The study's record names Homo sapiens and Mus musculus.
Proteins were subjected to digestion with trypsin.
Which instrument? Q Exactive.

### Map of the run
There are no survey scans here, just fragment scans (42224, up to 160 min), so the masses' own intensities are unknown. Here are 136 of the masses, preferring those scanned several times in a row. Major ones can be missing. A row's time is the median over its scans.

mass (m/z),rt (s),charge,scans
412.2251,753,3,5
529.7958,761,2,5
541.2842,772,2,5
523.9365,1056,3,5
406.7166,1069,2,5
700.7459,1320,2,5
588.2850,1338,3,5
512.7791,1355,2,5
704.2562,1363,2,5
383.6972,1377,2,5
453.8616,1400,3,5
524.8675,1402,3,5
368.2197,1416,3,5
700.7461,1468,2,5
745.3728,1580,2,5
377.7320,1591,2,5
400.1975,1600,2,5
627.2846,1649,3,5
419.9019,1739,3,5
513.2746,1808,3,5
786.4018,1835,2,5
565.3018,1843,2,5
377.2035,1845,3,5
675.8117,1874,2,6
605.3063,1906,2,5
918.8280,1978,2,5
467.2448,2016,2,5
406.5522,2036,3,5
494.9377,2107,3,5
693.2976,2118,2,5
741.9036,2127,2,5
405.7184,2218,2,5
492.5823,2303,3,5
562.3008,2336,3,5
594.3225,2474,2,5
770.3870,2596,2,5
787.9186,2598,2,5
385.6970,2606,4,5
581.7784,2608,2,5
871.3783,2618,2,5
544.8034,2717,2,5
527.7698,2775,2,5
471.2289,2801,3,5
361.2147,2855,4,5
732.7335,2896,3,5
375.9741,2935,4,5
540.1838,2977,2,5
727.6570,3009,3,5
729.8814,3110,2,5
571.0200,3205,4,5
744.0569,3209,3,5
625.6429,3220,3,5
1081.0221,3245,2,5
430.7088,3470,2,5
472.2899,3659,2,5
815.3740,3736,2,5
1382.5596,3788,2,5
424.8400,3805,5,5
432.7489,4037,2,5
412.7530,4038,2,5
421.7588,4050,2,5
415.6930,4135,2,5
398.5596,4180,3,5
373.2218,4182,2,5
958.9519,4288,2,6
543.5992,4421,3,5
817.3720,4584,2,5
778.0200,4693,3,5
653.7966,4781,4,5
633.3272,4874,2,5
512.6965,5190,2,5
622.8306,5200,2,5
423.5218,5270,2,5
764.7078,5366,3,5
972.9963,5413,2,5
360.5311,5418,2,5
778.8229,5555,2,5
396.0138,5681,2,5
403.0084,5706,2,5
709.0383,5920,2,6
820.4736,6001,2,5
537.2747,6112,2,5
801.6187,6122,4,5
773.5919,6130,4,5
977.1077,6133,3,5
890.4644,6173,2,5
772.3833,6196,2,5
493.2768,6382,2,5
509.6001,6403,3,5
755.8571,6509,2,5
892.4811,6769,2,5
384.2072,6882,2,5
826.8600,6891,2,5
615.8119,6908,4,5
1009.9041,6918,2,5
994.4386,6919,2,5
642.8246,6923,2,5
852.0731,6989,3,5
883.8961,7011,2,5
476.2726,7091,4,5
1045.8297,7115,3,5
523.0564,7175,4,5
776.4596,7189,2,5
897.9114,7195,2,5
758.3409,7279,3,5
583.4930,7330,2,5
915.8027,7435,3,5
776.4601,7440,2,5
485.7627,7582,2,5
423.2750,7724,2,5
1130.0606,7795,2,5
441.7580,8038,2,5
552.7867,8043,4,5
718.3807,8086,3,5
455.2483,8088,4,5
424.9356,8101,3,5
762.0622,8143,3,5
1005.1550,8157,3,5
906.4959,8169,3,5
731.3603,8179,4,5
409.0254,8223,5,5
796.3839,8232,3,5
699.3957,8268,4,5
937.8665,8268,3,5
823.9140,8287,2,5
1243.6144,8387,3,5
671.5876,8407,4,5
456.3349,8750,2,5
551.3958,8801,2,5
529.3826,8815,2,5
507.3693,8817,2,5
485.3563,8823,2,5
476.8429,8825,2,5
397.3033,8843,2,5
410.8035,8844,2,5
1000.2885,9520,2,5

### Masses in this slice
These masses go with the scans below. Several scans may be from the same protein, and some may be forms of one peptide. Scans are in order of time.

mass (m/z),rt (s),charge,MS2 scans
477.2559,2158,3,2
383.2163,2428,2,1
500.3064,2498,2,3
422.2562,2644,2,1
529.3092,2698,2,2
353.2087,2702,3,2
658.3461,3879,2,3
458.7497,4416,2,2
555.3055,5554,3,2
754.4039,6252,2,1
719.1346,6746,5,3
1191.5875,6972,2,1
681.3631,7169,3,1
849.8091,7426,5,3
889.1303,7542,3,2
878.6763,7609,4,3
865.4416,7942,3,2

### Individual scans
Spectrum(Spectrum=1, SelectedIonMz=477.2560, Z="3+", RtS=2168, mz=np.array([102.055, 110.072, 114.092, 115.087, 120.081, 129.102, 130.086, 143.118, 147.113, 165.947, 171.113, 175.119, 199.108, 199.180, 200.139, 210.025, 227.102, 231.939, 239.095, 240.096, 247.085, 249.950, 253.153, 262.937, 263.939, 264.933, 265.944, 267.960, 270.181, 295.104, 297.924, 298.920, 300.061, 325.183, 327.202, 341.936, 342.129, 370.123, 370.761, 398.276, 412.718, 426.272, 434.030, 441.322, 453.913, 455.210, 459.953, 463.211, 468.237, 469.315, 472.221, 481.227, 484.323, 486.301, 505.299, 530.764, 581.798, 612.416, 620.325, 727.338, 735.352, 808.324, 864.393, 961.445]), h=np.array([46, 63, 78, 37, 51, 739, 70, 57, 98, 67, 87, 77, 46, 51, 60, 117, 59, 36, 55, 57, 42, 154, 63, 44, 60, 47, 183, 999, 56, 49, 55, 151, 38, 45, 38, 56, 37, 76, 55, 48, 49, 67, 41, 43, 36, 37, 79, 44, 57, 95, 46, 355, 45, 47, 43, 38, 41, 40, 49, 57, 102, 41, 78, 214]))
What each peak is:
mz,ion
102.06,imm. E
120.08,b3-H2O(2+)
129.10,y1-H2O
130.09,y1-NH3
147.11,y1
200.14,b2
253.15,y4(2+)
270.18,int. GLV
342.13,int. PED
398.28,int. KGLV
441.32,a5
469.32,b5
472.22,y8-H2O(2+)
481.23,y8(2+)
505.30,y4
530.76,y9(2+)
620.33,y5
735.35,y6
864.39,y7
961.45,y8
Likeliest peptide: AKGLVPEDDTKEK
ID confidence: 0.99
Next best: none close

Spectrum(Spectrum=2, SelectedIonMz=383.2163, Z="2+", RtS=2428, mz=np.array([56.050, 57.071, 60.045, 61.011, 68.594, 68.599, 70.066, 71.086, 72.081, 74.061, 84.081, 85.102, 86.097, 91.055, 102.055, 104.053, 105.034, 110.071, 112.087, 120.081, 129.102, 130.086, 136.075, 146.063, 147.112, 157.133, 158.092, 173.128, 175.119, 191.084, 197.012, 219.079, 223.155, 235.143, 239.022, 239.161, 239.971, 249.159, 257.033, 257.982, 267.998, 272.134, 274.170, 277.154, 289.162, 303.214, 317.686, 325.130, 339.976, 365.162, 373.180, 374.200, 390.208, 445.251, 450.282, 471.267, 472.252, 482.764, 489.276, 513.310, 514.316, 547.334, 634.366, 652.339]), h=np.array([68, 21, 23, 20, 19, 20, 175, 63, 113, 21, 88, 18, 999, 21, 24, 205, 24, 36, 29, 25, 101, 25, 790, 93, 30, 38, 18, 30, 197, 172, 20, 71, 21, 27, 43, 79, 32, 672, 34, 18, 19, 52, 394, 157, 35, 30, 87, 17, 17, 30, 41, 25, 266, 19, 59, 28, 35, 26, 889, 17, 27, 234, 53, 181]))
What each peak is:
mz,ion
72.08,imm. V
74.06,imm. T
86.10,imm. L/I
112.09,imm. R-NH3
136.08,imm. Y
158.09,y1-NH3
175.12,y1
249.16,a2
272.13,y3-NH3
277.15,b2
289.16,y3
373.18,y4-NH3
390.21,y4
471.27,y5-H2O
472.25,y5-NH3
489.28,y5
652.34,y6
Likeliest peptide: LYVTGGR
ID confidence: 0.98
Next best: none close

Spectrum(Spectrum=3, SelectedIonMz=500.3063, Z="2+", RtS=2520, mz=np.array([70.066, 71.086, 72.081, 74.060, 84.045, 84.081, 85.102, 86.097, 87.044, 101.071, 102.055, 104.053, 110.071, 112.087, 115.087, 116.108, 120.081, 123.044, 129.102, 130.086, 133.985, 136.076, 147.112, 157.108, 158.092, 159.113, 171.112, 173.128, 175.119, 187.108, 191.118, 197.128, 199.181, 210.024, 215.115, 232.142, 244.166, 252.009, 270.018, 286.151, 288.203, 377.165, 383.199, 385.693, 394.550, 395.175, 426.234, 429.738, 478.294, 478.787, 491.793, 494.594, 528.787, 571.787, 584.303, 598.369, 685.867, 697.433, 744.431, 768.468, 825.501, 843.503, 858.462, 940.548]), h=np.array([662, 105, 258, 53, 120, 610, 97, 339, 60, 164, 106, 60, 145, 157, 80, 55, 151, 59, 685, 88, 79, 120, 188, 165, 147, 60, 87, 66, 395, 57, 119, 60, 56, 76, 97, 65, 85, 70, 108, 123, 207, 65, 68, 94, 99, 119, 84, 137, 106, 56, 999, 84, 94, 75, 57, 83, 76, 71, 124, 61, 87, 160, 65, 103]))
What each peak is:
mz,ion
72.08,imm. V
74.06,imm. T
112.09,imm. R-NH3
157.11,y1-H2O
158.09,y1-NH3
175.12,y1
215.12,y2-NH3
232.14,y2
286.15,y3-NH3
491.79,p-NH3(2+)
598.37,b6
697.43,b7
744.43,y8
768.47,b8
825.50,b9
843.50,y9
Likeliest peptide: RVAAVTVAGR
ID confidence: 0.99
Next best: none close

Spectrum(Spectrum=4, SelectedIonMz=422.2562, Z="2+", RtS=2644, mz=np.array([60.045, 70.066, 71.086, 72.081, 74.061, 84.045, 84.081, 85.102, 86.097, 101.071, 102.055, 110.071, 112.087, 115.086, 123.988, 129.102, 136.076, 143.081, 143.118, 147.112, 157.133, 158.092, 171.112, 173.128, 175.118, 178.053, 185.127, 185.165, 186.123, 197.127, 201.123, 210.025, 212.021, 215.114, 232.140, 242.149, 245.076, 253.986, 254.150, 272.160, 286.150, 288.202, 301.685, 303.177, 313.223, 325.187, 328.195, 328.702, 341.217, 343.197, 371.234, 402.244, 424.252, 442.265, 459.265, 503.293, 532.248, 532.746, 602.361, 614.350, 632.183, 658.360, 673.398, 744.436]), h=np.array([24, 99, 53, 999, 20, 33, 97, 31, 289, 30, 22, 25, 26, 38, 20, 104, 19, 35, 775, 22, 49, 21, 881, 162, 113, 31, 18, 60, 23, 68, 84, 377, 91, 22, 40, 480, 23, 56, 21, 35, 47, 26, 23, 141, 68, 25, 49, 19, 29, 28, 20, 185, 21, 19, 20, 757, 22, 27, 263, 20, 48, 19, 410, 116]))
Compared with scan 3, the neutral mass is about 156.10 Da lighter. Shared peaks include scan 3's y1, y2 and y8. Moved by the same mass: that scan's b6 to 442.27 (b5 here).
What each peak is:
mz,ion
72.08,imm. V
74.06,imm. T
112.09,imm. R-NH3
115.09,int. AA-CO
143.08,int. AA
143.12,a2
158.09,y1-NH3
171.11,b2
173.13,int. VT-CO
175.12,y1
201.12,int. VT
215.11,y2-NH3
232.14,y2
242.15,b3
254.15,int. AVT-H2O
272.16,int. AVT
286.15,y3-NH3
301.69,y6(2+)
303.18,y3
313.22,a4
328.20,y7-H2O(2+)
341.22,b4
343.20,int. AAVT
402.24,y4
424.25,b5-H2O
442.27,b5
503.29,y5
602.36,y6
673.40,y7
744.44,y8
Likeliest peptide: VAAVTVAGR
ID confidence: 0.99
Next best: none close

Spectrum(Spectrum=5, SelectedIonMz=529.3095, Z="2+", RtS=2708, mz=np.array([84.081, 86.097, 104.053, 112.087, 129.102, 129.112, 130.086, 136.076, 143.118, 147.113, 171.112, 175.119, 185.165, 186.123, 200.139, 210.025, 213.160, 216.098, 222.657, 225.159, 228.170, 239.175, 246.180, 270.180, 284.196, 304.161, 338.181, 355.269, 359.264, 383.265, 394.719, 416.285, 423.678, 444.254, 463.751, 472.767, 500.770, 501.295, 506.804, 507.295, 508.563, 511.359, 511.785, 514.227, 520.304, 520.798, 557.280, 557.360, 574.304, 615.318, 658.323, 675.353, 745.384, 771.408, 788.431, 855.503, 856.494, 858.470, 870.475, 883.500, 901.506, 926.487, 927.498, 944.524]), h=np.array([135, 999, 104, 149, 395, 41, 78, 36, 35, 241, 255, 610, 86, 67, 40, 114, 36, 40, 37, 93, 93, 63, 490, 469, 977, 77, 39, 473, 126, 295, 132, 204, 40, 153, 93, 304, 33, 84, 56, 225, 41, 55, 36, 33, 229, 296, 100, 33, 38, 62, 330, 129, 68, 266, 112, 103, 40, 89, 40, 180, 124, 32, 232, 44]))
What each peak is:
mz,ion
86.10,imm. L/I
112.09,imm. R-NH3
129.11,imm. R
143.12,a2
171.11,b2
175.12,y1
185.17,int. VI-CO
213.16,int. VI
216.10,int. TN
270.18,b3
304.16,y2
338.18,y5(2+)
355.27,a4
383.27,b4
394.72,y6(2+)
444.25,y7(2+)
472.77,y8(2+)
520.30,p-H2O(2+)
520.80,p-NH3(2+)
557.28,y4-NH3
574.30,y4
658.32,y5-NH3
675.35,y5
771.41,y6-NH3
788.43,y6
855.50,a8
870.48,y7-NH3
883.50,b8
927.50,y8-NH3
944.52,y8
Likeliest peptide: IGVITNRER
ID confidence: 0.99
Next best: none close

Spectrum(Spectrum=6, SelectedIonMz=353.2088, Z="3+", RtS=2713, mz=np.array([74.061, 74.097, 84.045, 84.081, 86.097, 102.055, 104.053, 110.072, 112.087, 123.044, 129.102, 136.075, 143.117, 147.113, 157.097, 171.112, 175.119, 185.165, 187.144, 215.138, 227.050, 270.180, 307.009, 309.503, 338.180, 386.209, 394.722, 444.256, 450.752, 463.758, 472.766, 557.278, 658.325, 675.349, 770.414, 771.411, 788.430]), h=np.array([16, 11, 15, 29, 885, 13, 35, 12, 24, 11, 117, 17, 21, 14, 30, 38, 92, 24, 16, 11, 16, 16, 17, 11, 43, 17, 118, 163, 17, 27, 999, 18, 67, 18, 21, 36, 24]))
The same neutral mass as scan 5, in a different charge state and at about the same time. Recurring here: that scan's b3, y1, y5, y5(2+), y6, y6(2+), y7(2+) and y8(2+).
What each peak is:
mz,ion
74.06,imm. T
84.05,imm. E-H2O
86.10,imm. L/I
102.06,imm. E
112.09,imm. R-NH3
129.10,int. GV-CO
143.12,a2
157.10,int. GV
171.11,b2
175.12,y1
187.14,int. IT-CO
215.14,int. IT
270.18,b3
338.18,y5(2+)
386.21,y6-NH3(2+)
394.72,y6(2+)
444.26,y7(2+)
463.76,y8-H2O(2+)
472.77,y8(2+)
557.28,y4-NH3
658.33,y5-NH3
675.35,y5
771.41,y6-NH3
788.43,y6
Likeliest peptide: IGVITNRER
ID confidence: 0.99
Next best: none close

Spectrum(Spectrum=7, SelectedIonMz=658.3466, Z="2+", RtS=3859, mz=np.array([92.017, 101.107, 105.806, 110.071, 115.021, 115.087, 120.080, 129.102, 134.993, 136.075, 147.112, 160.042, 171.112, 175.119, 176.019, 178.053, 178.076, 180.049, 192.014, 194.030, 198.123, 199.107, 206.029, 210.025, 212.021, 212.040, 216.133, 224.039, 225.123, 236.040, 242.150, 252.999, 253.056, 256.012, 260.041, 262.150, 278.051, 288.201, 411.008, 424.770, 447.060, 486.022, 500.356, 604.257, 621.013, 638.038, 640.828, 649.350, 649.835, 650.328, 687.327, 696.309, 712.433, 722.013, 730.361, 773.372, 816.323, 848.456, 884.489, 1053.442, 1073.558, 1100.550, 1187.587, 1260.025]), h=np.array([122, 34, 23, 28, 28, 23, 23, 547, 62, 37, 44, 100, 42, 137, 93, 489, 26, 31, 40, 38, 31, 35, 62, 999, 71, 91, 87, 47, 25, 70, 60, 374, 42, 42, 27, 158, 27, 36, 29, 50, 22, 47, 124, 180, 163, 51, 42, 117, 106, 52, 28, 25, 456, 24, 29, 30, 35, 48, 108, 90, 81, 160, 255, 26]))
What each peak is:
mz,ion
101.11,a1
175.12,y1
198.12,b2-H2O
199.11,b2-NH3
216.13,b2
288.20,y2
500.36,y4
604.26,b6
649.35,p-H2O(2+)
649.84,p-NH3(2+)
712.43,y6
816.32,b8
884.49,y8
1100.55,y10
1187.59,y11
Likeliest peptide: KSSEGDPDLVLR
ID confidence: 0.99
Next best: none close

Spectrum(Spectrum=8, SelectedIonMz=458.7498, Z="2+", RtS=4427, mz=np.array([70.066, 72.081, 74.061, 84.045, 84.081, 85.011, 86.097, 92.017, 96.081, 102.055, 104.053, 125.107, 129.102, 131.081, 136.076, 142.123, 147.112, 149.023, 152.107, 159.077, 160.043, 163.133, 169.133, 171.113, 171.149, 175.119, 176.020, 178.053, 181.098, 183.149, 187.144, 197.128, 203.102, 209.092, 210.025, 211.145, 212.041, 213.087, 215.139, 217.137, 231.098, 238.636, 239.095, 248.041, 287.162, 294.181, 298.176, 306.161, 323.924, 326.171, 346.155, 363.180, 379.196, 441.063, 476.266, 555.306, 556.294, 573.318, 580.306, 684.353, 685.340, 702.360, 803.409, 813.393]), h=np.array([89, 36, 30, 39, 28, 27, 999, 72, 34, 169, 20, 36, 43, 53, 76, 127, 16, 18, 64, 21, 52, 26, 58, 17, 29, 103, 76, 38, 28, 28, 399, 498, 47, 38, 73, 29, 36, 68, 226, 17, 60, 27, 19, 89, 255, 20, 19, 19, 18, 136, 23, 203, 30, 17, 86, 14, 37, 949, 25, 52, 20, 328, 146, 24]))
What each peak is:
mz,ion
70.07,imm. P
74.06,imm. T
84.05,imm. E-H2O
86.10,imm. L/I
102.06,imm. E
104.05,imm. M
171.11,int. LG
175.12,y1
183.15,int. PL-CO
187.14,a2
197.13,b2-H2O
203.10,int. TE-CO
211.15,int. PL
213.09,int. TE-H2O
215.14,b2
231.10,int. TE
238.64,y4(2+)
287.16,y5(2+)
306.16,y2
326.17,b3-H2O
346.16,y3-NH3
363.18,y3
476.27,y4
556.29,y5-NH3
573.32,y5
684.35,y6-H2O
685.34,y6-NH3
702.36,y6
803.41,y7
Likeliest peptide: LTEPLGMR
ID confidence: 0.99
Next best: none close

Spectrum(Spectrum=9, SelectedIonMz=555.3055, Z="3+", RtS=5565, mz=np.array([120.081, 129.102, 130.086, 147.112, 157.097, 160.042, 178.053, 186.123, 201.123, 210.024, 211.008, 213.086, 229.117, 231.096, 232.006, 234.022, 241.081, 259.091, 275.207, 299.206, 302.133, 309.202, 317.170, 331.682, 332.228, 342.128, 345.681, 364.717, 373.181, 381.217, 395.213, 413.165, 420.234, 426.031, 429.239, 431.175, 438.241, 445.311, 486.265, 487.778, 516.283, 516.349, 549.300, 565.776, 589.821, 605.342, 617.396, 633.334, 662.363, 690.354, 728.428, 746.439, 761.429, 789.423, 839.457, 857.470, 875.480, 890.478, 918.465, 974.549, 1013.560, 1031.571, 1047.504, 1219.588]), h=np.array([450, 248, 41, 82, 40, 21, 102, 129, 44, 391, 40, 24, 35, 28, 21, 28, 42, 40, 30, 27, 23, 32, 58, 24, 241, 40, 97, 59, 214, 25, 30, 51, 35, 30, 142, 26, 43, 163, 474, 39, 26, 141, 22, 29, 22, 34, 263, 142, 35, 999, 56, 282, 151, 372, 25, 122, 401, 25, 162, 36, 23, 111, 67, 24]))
What each peak is:
mz,ion
120.08,imm. F
129.10,y1-H2O
130.09,y1-NH3
147.11,y1
157.10,int. GV
186.12,int. GK
201.12,int. DI-CO
213.09,int. ET-H2O
229.12,int. DI
231.10,int. ET
241.08,int. EE-H2O
259.09,int. EE
275.21,y2
299.21,int. IGK
302.13,int. ETA
309.20,y6(2+)
317.17,b5(2+)
332.23,y3
345.68,b6(2+)
364.72,y7-H2O(2+)
373.18,b3
395.21,b7(2+)
429.24,y8-H2O(2+)
431.18,int. EETA
438.24,y8(2+)
445.31,y4
486.27,b4
487.78,y9(2+)
516.28,y10(2+)
516.35,y5
549.30,p-H2O(3+)
565.78,b10-H2O(2+)
589.82,y11(2+)
605.34,a5
617.40,y6
633.33,b5
662.36,a6
690.35,b6
728.43,y7-H2O
746.44,y7
761.43,a7
789.42,b7
857.47,y8-H2O
875.48,y8
918.47,b8
974.55,y9
1013.56,y10-H2O
1031.57,y10
1047.50,b9
1219.59,b11
Likeliest peptide: RTDIFGVEETAIGKK
ID confidence: 0.99
Next best: none close

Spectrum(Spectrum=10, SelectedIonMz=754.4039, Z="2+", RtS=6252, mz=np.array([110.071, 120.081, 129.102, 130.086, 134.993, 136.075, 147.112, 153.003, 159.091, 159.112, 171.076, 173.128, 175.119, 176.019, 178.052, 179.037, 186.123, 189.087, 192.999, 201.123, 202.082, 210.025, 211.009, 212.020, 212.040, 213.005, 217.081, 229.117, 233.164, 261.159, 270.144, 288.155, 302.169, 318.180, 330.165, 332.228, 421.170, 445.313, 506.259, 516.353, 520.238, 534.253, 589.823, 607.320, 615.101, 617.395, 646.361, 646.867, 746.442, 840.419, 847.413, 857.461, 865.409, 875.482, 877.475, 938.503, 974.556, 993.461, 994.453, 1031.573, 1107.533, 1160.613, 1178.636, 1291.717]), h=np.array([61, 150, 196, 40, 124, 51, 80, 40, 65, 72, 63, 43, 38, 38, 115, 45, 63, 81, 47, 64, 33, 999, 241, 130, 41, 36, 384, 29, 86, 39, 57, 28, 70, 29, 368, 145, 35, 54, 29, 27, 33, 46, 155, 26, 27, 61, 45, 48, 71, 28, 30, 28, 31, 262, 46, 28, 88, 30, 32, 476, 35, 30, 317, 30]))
Compared with scan 9, the neutral mass is about 156.10 Da lighter. The peaks in common include scan 9's y4, y5, y6, y7, y8, y9, y10 and y11(2+). Moved by the same mass: scan 9's b3 to 217.08 (b2 here), b4 to 330.17 (b3 here), b6 to 534.25 (b5 here).
What each peak is:
mz,ion
120.08,imm. F
129.10,y1-H2O
130.09,y1-NH3
147.11,y1
186.12,int. GK
189.09,a2
201.12,int. DI-CO
217.08,b2
229.12,int. DI
233.16,int. IF-CO
261.16,int. IF
302.17,a3
318.18,int. IFG
330.17,b3
332.23,y3
445.31,y4
506.26,a5
516.35,y5
534.25,b5
589.82,y11(2+)
617.40,y6
646.36,y12(2+)
646.87,y12(2+) M+1
746.44,y7
857.46,y8-H2O
875.48,y8
974.56,y9
1031.57,y10
1160.61,y11-H2O
1178.64,y11
1291.72,y12
Likeliest peptide: TDIFGVEETAIGKK
ID confidence: 0.99
Next best: none close

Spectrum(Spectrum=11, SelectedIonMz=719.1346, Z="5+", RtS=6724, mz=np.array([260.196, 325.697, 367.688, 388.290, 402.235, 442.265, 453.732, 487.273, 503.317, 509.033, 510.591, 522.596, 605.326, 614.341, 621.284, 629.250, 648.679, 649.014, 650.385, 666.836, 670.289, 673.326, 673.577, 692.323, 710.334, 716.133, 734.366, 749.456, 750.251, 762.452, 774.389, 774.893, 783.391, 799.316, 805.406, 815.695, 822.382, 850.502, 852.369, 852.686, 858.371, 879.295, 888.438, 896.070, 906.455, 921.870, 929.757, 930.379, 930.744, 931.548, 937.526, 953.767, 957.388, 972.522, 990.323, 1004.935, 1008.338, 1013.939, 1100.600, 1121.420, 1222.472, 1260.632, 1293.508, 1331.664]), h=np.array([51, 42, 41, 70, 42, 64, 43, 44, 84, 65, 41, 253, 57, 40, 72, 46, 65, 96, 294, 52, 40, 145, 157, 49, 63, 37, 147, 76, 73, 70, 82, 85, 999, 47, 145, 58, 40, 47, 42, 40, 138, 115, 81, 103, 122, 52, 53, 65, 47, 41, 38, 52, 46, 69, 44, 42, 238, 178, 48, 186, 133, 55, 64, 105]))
What each peak is:
mz,ion
260.20,y2
325.70,y5(2+)
367.69,b6(2+)
388.29,y3
442.27,b4
453.73,b8(2+)
503.32,y4
522.60,y13(3+)
605.33,b5
629.25,int. PHAC[+57.0215]Y
650.39,y5
710.33,b12-H2O(2+)
734.37,b6
749.46,y6
774.39,y13-H2O(2+)
774.89,y13-H2O(2+) M+1
783.39,y13(2+)
805.41,b7
850.50,y7
858.37,y21(3+)
888.44,b8-H2O
896.07,y22(3+)
906.46,b8
929.76,y23(3+)
937.53,y8
1004.94,b17-H2O(2+)
1013.94,b17(2+)
1100.60,y9
1260.63,y10
1331.66,y11
Likeliest peptide: LAKEYEATLEEC[+57.0215]C[+57.0215]AKDDPHAC[+57.0215]YSTVFDKLK
ID confidence: 0.99
Next best: none close

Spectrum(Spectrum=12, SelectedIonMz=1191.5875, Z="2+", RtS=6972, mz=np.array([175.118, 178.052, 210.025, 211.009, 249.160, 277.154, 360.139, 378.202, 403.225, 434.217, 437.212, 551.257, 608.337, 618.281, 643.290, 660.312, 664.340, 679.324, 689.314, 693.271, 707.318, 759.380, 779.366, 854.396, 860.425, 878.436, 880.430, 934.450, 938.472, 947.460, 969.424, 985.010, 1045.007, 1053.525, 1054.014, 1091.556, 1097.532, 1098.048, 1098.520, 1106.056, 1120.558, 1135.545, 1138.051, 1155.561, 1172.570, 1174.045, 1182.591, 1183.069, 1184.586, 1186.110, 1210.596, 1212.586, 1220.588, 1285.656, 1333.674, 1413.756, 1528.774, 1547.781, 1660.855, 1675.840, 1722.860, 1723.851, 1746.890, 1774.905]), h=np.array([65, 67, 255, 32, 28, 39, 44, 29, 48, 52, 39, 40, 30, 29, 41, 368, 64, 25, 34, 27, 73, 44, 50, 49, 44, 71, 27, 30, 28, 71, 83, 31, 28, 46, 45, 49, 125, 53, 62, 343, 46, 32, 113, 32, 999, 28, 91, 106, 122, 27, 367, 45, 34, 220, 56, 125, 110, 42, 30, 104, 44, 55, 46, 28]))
What each peak is:
mz,ion
175.12,y1
249.16,a2
277.15,b2
360.14,int. TEE
378.20,b3
434.22,y3
618.28,b5-H2O
643.29,y5-NH3
660.31,y5
689.31,b6-H2O
707.32,b6
759.38,y6
854.40,b7
860.43,y7
938.47,y16(2+)
947.46,y8
969.42,b8
1045.01,y18-NH3(2+)
1053.53,y18(2+)
1155.56,y10-NH3
1172.57,y10
1182.59,p-H2O(2+)
1183.07,p-NH3(2+)
1210.60,b10
1285.66,y11
1413.76,y12
1528.77,y13
1675.84,y14
1722.86,b15
1723.85,b15 M+1
1746.89,y15
Likeliest peptide: LYTEEAFDKLPQSTVPEMQR
ID confidence: 0.99
Next best: none close

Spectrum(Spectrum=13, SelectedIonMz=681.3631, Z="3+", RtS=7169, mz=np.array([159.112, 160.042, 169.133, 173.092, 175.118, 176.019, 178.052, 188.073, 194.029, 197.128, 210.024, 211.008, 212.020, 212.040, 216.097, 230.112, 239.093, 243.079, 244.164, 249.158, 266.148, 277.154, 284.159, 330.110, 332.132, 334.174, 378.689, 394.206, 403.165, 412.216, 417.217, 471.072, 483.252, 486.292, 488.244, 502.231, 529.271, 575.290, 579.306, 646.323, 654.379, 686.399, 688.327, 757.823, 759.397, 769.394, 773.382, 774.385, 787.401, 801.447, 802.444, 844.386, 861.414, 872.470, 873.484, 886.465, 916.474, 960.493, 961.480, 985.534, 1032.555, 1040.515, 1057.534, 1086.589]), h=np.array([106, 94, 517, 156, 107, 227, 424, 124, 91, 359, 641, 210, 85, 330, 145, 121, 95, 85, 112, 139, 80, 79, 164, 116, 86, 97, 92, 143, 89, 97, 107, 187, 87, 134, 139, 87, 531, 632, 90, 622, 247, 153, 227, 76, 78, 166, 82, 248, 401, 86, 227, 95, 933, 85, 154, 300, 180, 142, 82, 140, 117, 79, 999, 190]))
What each peak is:
mz,ion
169.13,int. VP-CO
173.09,b2
175.12,y1
197.13,int. VP
216.10,int. SQ
230.11,int. ASA
266.15,int. PVS-H2O
284.16,int. PVS
378.69,y7-H2O(2+)
403.17,int. IEC[+57.0215]
412.22,int. PVSQ
417.22,y3
483.25,int. PVSQA
502.23,int. EC[+57.0215]LV
529.27,y10(2+)
575.29,y5
646.32,y6
688.33,b6
769.39,b7-H2O
774.39,y7
787.40,b7
844.39,y8-NH3
861.41,y8
886.47,b8
960.49,y9
985.53,b9
1040.52,y10-NH3
1057.53,y10
Likeliest peptide: TAIEC[+57.0215]LVVVPVSQASANQR
ID confidence: 0.99
Next best: none close

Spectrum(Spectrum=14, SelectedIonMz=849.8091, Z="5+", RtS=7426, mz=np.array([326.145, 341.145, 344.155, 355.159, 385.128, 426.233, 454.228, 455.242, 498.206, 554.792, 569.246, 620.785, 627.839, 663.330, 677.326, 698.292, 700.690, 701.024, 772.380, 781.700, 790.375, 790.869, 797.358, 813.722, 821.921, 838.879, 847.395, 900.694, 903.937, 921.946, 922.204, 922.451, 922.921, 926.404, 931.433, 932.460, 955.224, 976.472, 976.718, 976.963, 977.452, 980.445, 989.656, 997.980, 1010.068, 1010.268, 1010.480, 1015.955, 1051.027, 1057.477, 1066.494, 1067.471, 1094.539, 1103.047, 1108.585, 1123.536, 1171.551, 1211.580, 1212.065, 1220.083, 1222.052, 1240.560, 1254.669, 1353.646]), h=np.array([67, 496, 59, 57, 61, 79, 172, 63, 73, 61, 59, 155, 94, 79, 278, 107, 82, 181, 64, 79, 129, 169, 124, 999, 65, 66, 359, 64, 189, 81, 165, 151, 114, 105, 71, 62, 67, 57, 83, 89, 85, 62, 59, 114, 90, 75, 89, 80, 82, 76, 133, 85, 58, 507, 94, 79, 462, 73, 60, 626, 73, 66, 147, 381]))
What each peak is:
mz,ion
341.15,int. PEN
385.13,b3
454.23,int. IPEN
569.25,b5
620.79,b11(2+)
677.33,b12(2+)
698.29,b6
790.38,b14(2+)
797.36,b7
813.72,y21(3+)
838.88,b15-NH3(2+)
847.40,b15(2+)
903.94,b16(2+)
922.92,y15(2+)
926.40,b8
980.45,y16(2+)
1015.96,y17(2+)
1057.48,y18-H2O(2+)
1171.55,y20(2+)
1220.08,y21(2+)
1240.56,b11
1353.65,b12
Likeliest peptide: SHC[+57.0215]IAEVEKDAIPENLPPLTADFAEDKDVC[+57.0215]KNYQEAK
ID confidence: 0.90
Next best: none close

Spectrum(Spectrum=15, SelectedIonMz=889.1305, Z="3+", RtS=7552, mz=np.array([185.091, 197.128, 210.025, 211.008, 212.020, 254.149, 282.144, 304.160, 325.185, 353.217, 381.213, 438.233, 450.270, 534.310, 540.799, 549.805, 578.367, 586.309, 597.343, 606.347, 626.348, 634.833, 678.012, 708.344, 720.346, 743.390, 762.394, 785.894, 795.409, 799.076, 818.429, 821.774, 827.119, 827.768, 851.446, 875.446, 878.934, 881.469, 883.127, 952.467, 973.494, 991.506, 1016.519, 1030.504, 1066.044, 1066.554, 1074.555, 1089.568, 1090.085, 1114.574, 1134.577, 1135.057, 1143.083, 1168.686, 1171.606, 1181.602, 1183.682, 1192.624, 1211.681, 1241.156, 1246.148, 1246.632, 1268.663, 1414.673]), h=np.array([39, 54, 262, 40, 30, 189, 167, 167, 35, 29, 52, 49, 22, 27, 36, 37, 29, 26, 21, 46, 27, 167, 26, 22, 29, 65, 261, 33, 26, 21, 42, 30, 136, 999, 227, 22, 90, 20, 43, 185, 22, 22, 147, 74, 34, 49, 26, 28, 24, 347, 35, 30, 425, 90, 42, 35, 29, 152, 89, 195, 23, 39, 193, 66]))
What each peak is:
mz,ion
185.09,b2
197.13,int. PV
254.15,a3
282.14,b3
304.16,y2
325.19,int. APVG
353.22,a4
381.21,b4
438.23,b5
450.27,int. PVGPV
578.37,int. PVGPVK
626.35,b11(2+)
720.35,y6
785.89,y15(2+)
795.41,y22(3+)
818.43,b15(2+)
827.77,y23(3+)
851.45,y24(3+)
878.93,y16(2+)
883.13,p-H2O(3+)
952.47,y17(2+)
973.49,y9
1016.52,y18(2+)
1030.50,y10
1066.04,y19(2+)
1066.55,y19(2+) M+1
1114.57,y20(2+)
1134.58,y21-NH3(2+)
1143.08,y21(2+)
1181.60,b23(2+)
1192.62,y22(2+)
1241.16,y23(2+)
1246.15,b24(2+)
1414.67,y14
Likeliest peptide: [+42.0106]-AAPVGPVKFWRPGTEGPGVSISEER
ID confidence: 0.99
Next best: none close

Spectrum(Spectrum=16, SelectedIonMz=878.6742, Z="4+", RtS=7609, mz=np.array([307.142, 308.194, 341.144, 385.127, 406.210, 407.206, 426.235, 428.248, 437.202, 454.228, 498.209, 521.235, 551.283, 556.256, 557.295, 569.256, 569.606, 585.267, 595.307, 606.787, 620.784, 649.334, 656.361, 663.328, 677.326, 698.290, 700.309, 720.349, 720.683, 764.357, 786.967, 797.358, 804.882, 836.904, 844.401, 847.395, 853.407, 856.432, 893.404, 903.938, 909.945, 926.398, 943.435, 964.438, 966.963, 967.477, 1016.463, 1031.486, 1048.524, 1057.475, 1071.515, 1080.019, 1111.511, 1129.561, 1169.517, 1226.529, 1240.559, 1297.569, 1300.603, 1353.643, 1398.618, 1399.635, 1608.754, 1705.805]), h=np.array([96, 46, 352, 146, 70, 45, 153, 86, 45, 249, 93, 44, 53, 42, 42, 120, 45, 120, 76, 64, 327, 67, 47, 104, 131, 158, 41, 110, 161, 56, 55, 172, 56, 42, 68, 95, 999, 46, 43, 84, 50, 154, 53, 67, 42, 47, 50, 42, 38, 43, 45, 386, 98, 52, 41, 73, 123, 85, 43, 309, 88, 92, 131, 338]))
Against scan 14, the neutral mass is about 733.34 Da lighter. The peaks in common include that scan's b7, b8, b11, b11(2+), b12, b12(2+), b15(2+) and b16(2+). Moved by the same mass, divided by the ion's charge: scan 14's y15(2+) to 556.26 (y9(2+) here), y20(2+) to 804.88 (y14(2+) here), y21(2+) to 853.41 (y15(2+) here).
What each peak is:
mz,ion
307.14,y2
308.19,int. LPP
341.14,int. PEN
385.13,b3
406.21,y3
428.25,int. KDAI
454.23,int. IPEN
498.21,b4
521.24,y4
551.28,int. PENLP
556.26,y9(2+)
569.26,b5
585.27,b10(2+)
595.31,int. PPLTAD
620.78,b11(2+)
649.33,y5
677.33,b12(2+)
698.29,b6
720.35,y19(3+)
720.68,y19(3+) M+1
764.36,y6
797.36,b7
804.88,y14(2+)
844.40,y15-H2O(2+)
847.40,b15(2+)
853.41,y15(2+)
893.40,y7
903.94,b16(2+)
909.95,y16(2+)
926.40,b8
964.44,y8
966.96,y17(2+)
1031.49,y18(2+)
1048.52,b19-H2O(2+)
1071.52,y19-NH3(2+)
1080.02,y19(2+)
1111.51,y9
1169.52,b10
1226.53,y10
1240.56,b11
1297.57,y11
1353.64,b12
1398.62,y12
1608.75,y14
1705.81,y15
Likeliest peptide: SHC[+57.0215]IAEVEKDAIPENLPPLTADFAEDKDVC[+57.0215]K
ID confidence: 0.99
Next best: none close

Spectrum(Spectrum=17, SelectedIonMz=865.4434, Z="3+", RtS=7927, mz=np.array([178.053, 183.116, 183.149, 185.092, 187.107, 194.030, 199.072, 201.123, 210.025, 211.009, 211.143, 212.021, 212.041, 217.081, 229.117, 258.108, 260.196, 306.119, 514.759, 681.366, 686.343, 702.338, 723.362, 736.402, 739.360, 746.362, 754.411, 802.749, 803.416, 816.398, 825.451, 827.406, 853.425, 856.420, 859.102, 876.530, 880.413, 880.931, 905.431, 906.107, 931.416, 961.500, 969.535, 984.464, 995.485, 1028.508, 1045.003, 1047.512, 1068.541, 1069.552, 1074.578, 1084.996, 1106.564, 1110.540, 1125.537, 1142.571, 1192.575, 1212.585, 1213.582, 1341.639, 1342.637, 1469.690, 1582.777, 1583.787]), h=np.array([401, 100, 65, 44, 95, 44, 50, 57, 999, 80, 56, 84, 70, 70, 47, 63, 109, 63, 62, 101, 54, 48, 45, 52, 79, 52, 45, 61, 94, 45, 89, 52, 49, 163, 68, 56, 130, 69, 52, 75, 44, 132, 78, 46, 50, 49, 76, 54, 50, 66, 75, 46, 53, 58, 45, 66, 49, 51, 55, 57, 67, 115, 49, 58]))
What each peak is:
mz,ion
187.11,y3(2+)
514.76,b9(2+)
859.10,p-H2O(3+)
1028.51,b9
1045.00,b18-H2O(2+)
1106.56,y9
1110.54,b10-NH3
1125.54,y19(2+)
1469.69,b13-H2O
Likeliest peptide: KSKPESNEQVLSC[+57.0215]EYITLNEPK isolated at M+1
ID confidence: 0.20
Next best: LSASQSC[+57.0215]VFRELLRNLC[+57.0215]TFHR, probability 0.15

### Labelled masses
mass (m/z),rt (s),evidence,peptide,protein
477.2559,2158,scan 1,AKGLVPEDDTKEK,SF3A1
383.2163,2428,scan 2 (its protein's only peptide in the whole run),LYVTGGR,KLHL38 (or a close relative) (rests on one peptide)
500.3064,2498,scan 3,RVAAVTVAGR,DHX35
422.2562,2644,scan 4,VAAVTVAGR,DHX35
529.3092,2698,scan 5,IGVITNRER,RPS4X
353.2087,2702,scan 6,IGVITNRER,RPS4X
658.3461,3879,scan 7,KSSEGDPDLVLR,DHX35
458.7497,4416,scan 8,LTEPLGMR,DHX35
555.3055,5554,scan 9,RTDIFGVEETAIGKK,SF3A1
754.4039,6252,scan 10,TDIFGVEETAIGKK,SF3A1
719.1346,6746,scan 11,LAKEYEATLEEC[+57.0215]C[+57.0215]AKDDPHAC[+57.0215]YSTVFDKLK,"ALB of Bos taurus, a contaminant"
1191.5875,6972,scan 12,LYTEEAFDKLPQSTVPEMQR,DHX35
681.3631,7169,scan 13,TAIEC[+57.0215]LVVVPVSQASANQR,DHX35
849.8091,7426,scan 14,SHC[+57.0215]IAEVEKDAIPENLPPLTADFAEDKDVC[+57.0215]KNYQEAK,"ALB of Bos taurus, a contaminant"
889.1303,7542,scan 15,[+42.0106]-AAPVGPVKFWRPGTEGPGVSISEER,DHX35
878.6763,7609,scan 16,SHC[+57.0215]IAEVEKDAIPENLPPLTADFAEDKDVC[+57.0215]K,"ALB of Bos taurus, a contaminant"
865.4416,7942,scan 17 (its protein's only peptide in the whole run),KSKPESNEQVLSC[+57.0215]EYITLNEPK isolated at M+1 (only a guess),"TRUB1, if the peptide is right (rests on one peptide)"

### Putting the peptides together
- Scans 1, 9 and 10: 3 peptides of Splicing factor 3A subunit 1 (SF3A1, Q15459). These scans cover residues 473-487 and 532-544 of its 793 residues.
- Scans 3, 4, 7, 8, 12, 13 and 15: 7 peptides of Probable ATP-dependent RNA helicase DHX35 (DHX35, Q9H5Z1). These scans cover residues 2-26, 110-119, 372-390, 405-424, 475-482 and 597-608 of its 703 residues.
- Scans 11, 14 and 16: 3 peptides of Albumin (ALB, P02769, Bos taurus), a common contaminant. These scans cover residues 310-346 and 372-401 of its 607 residues.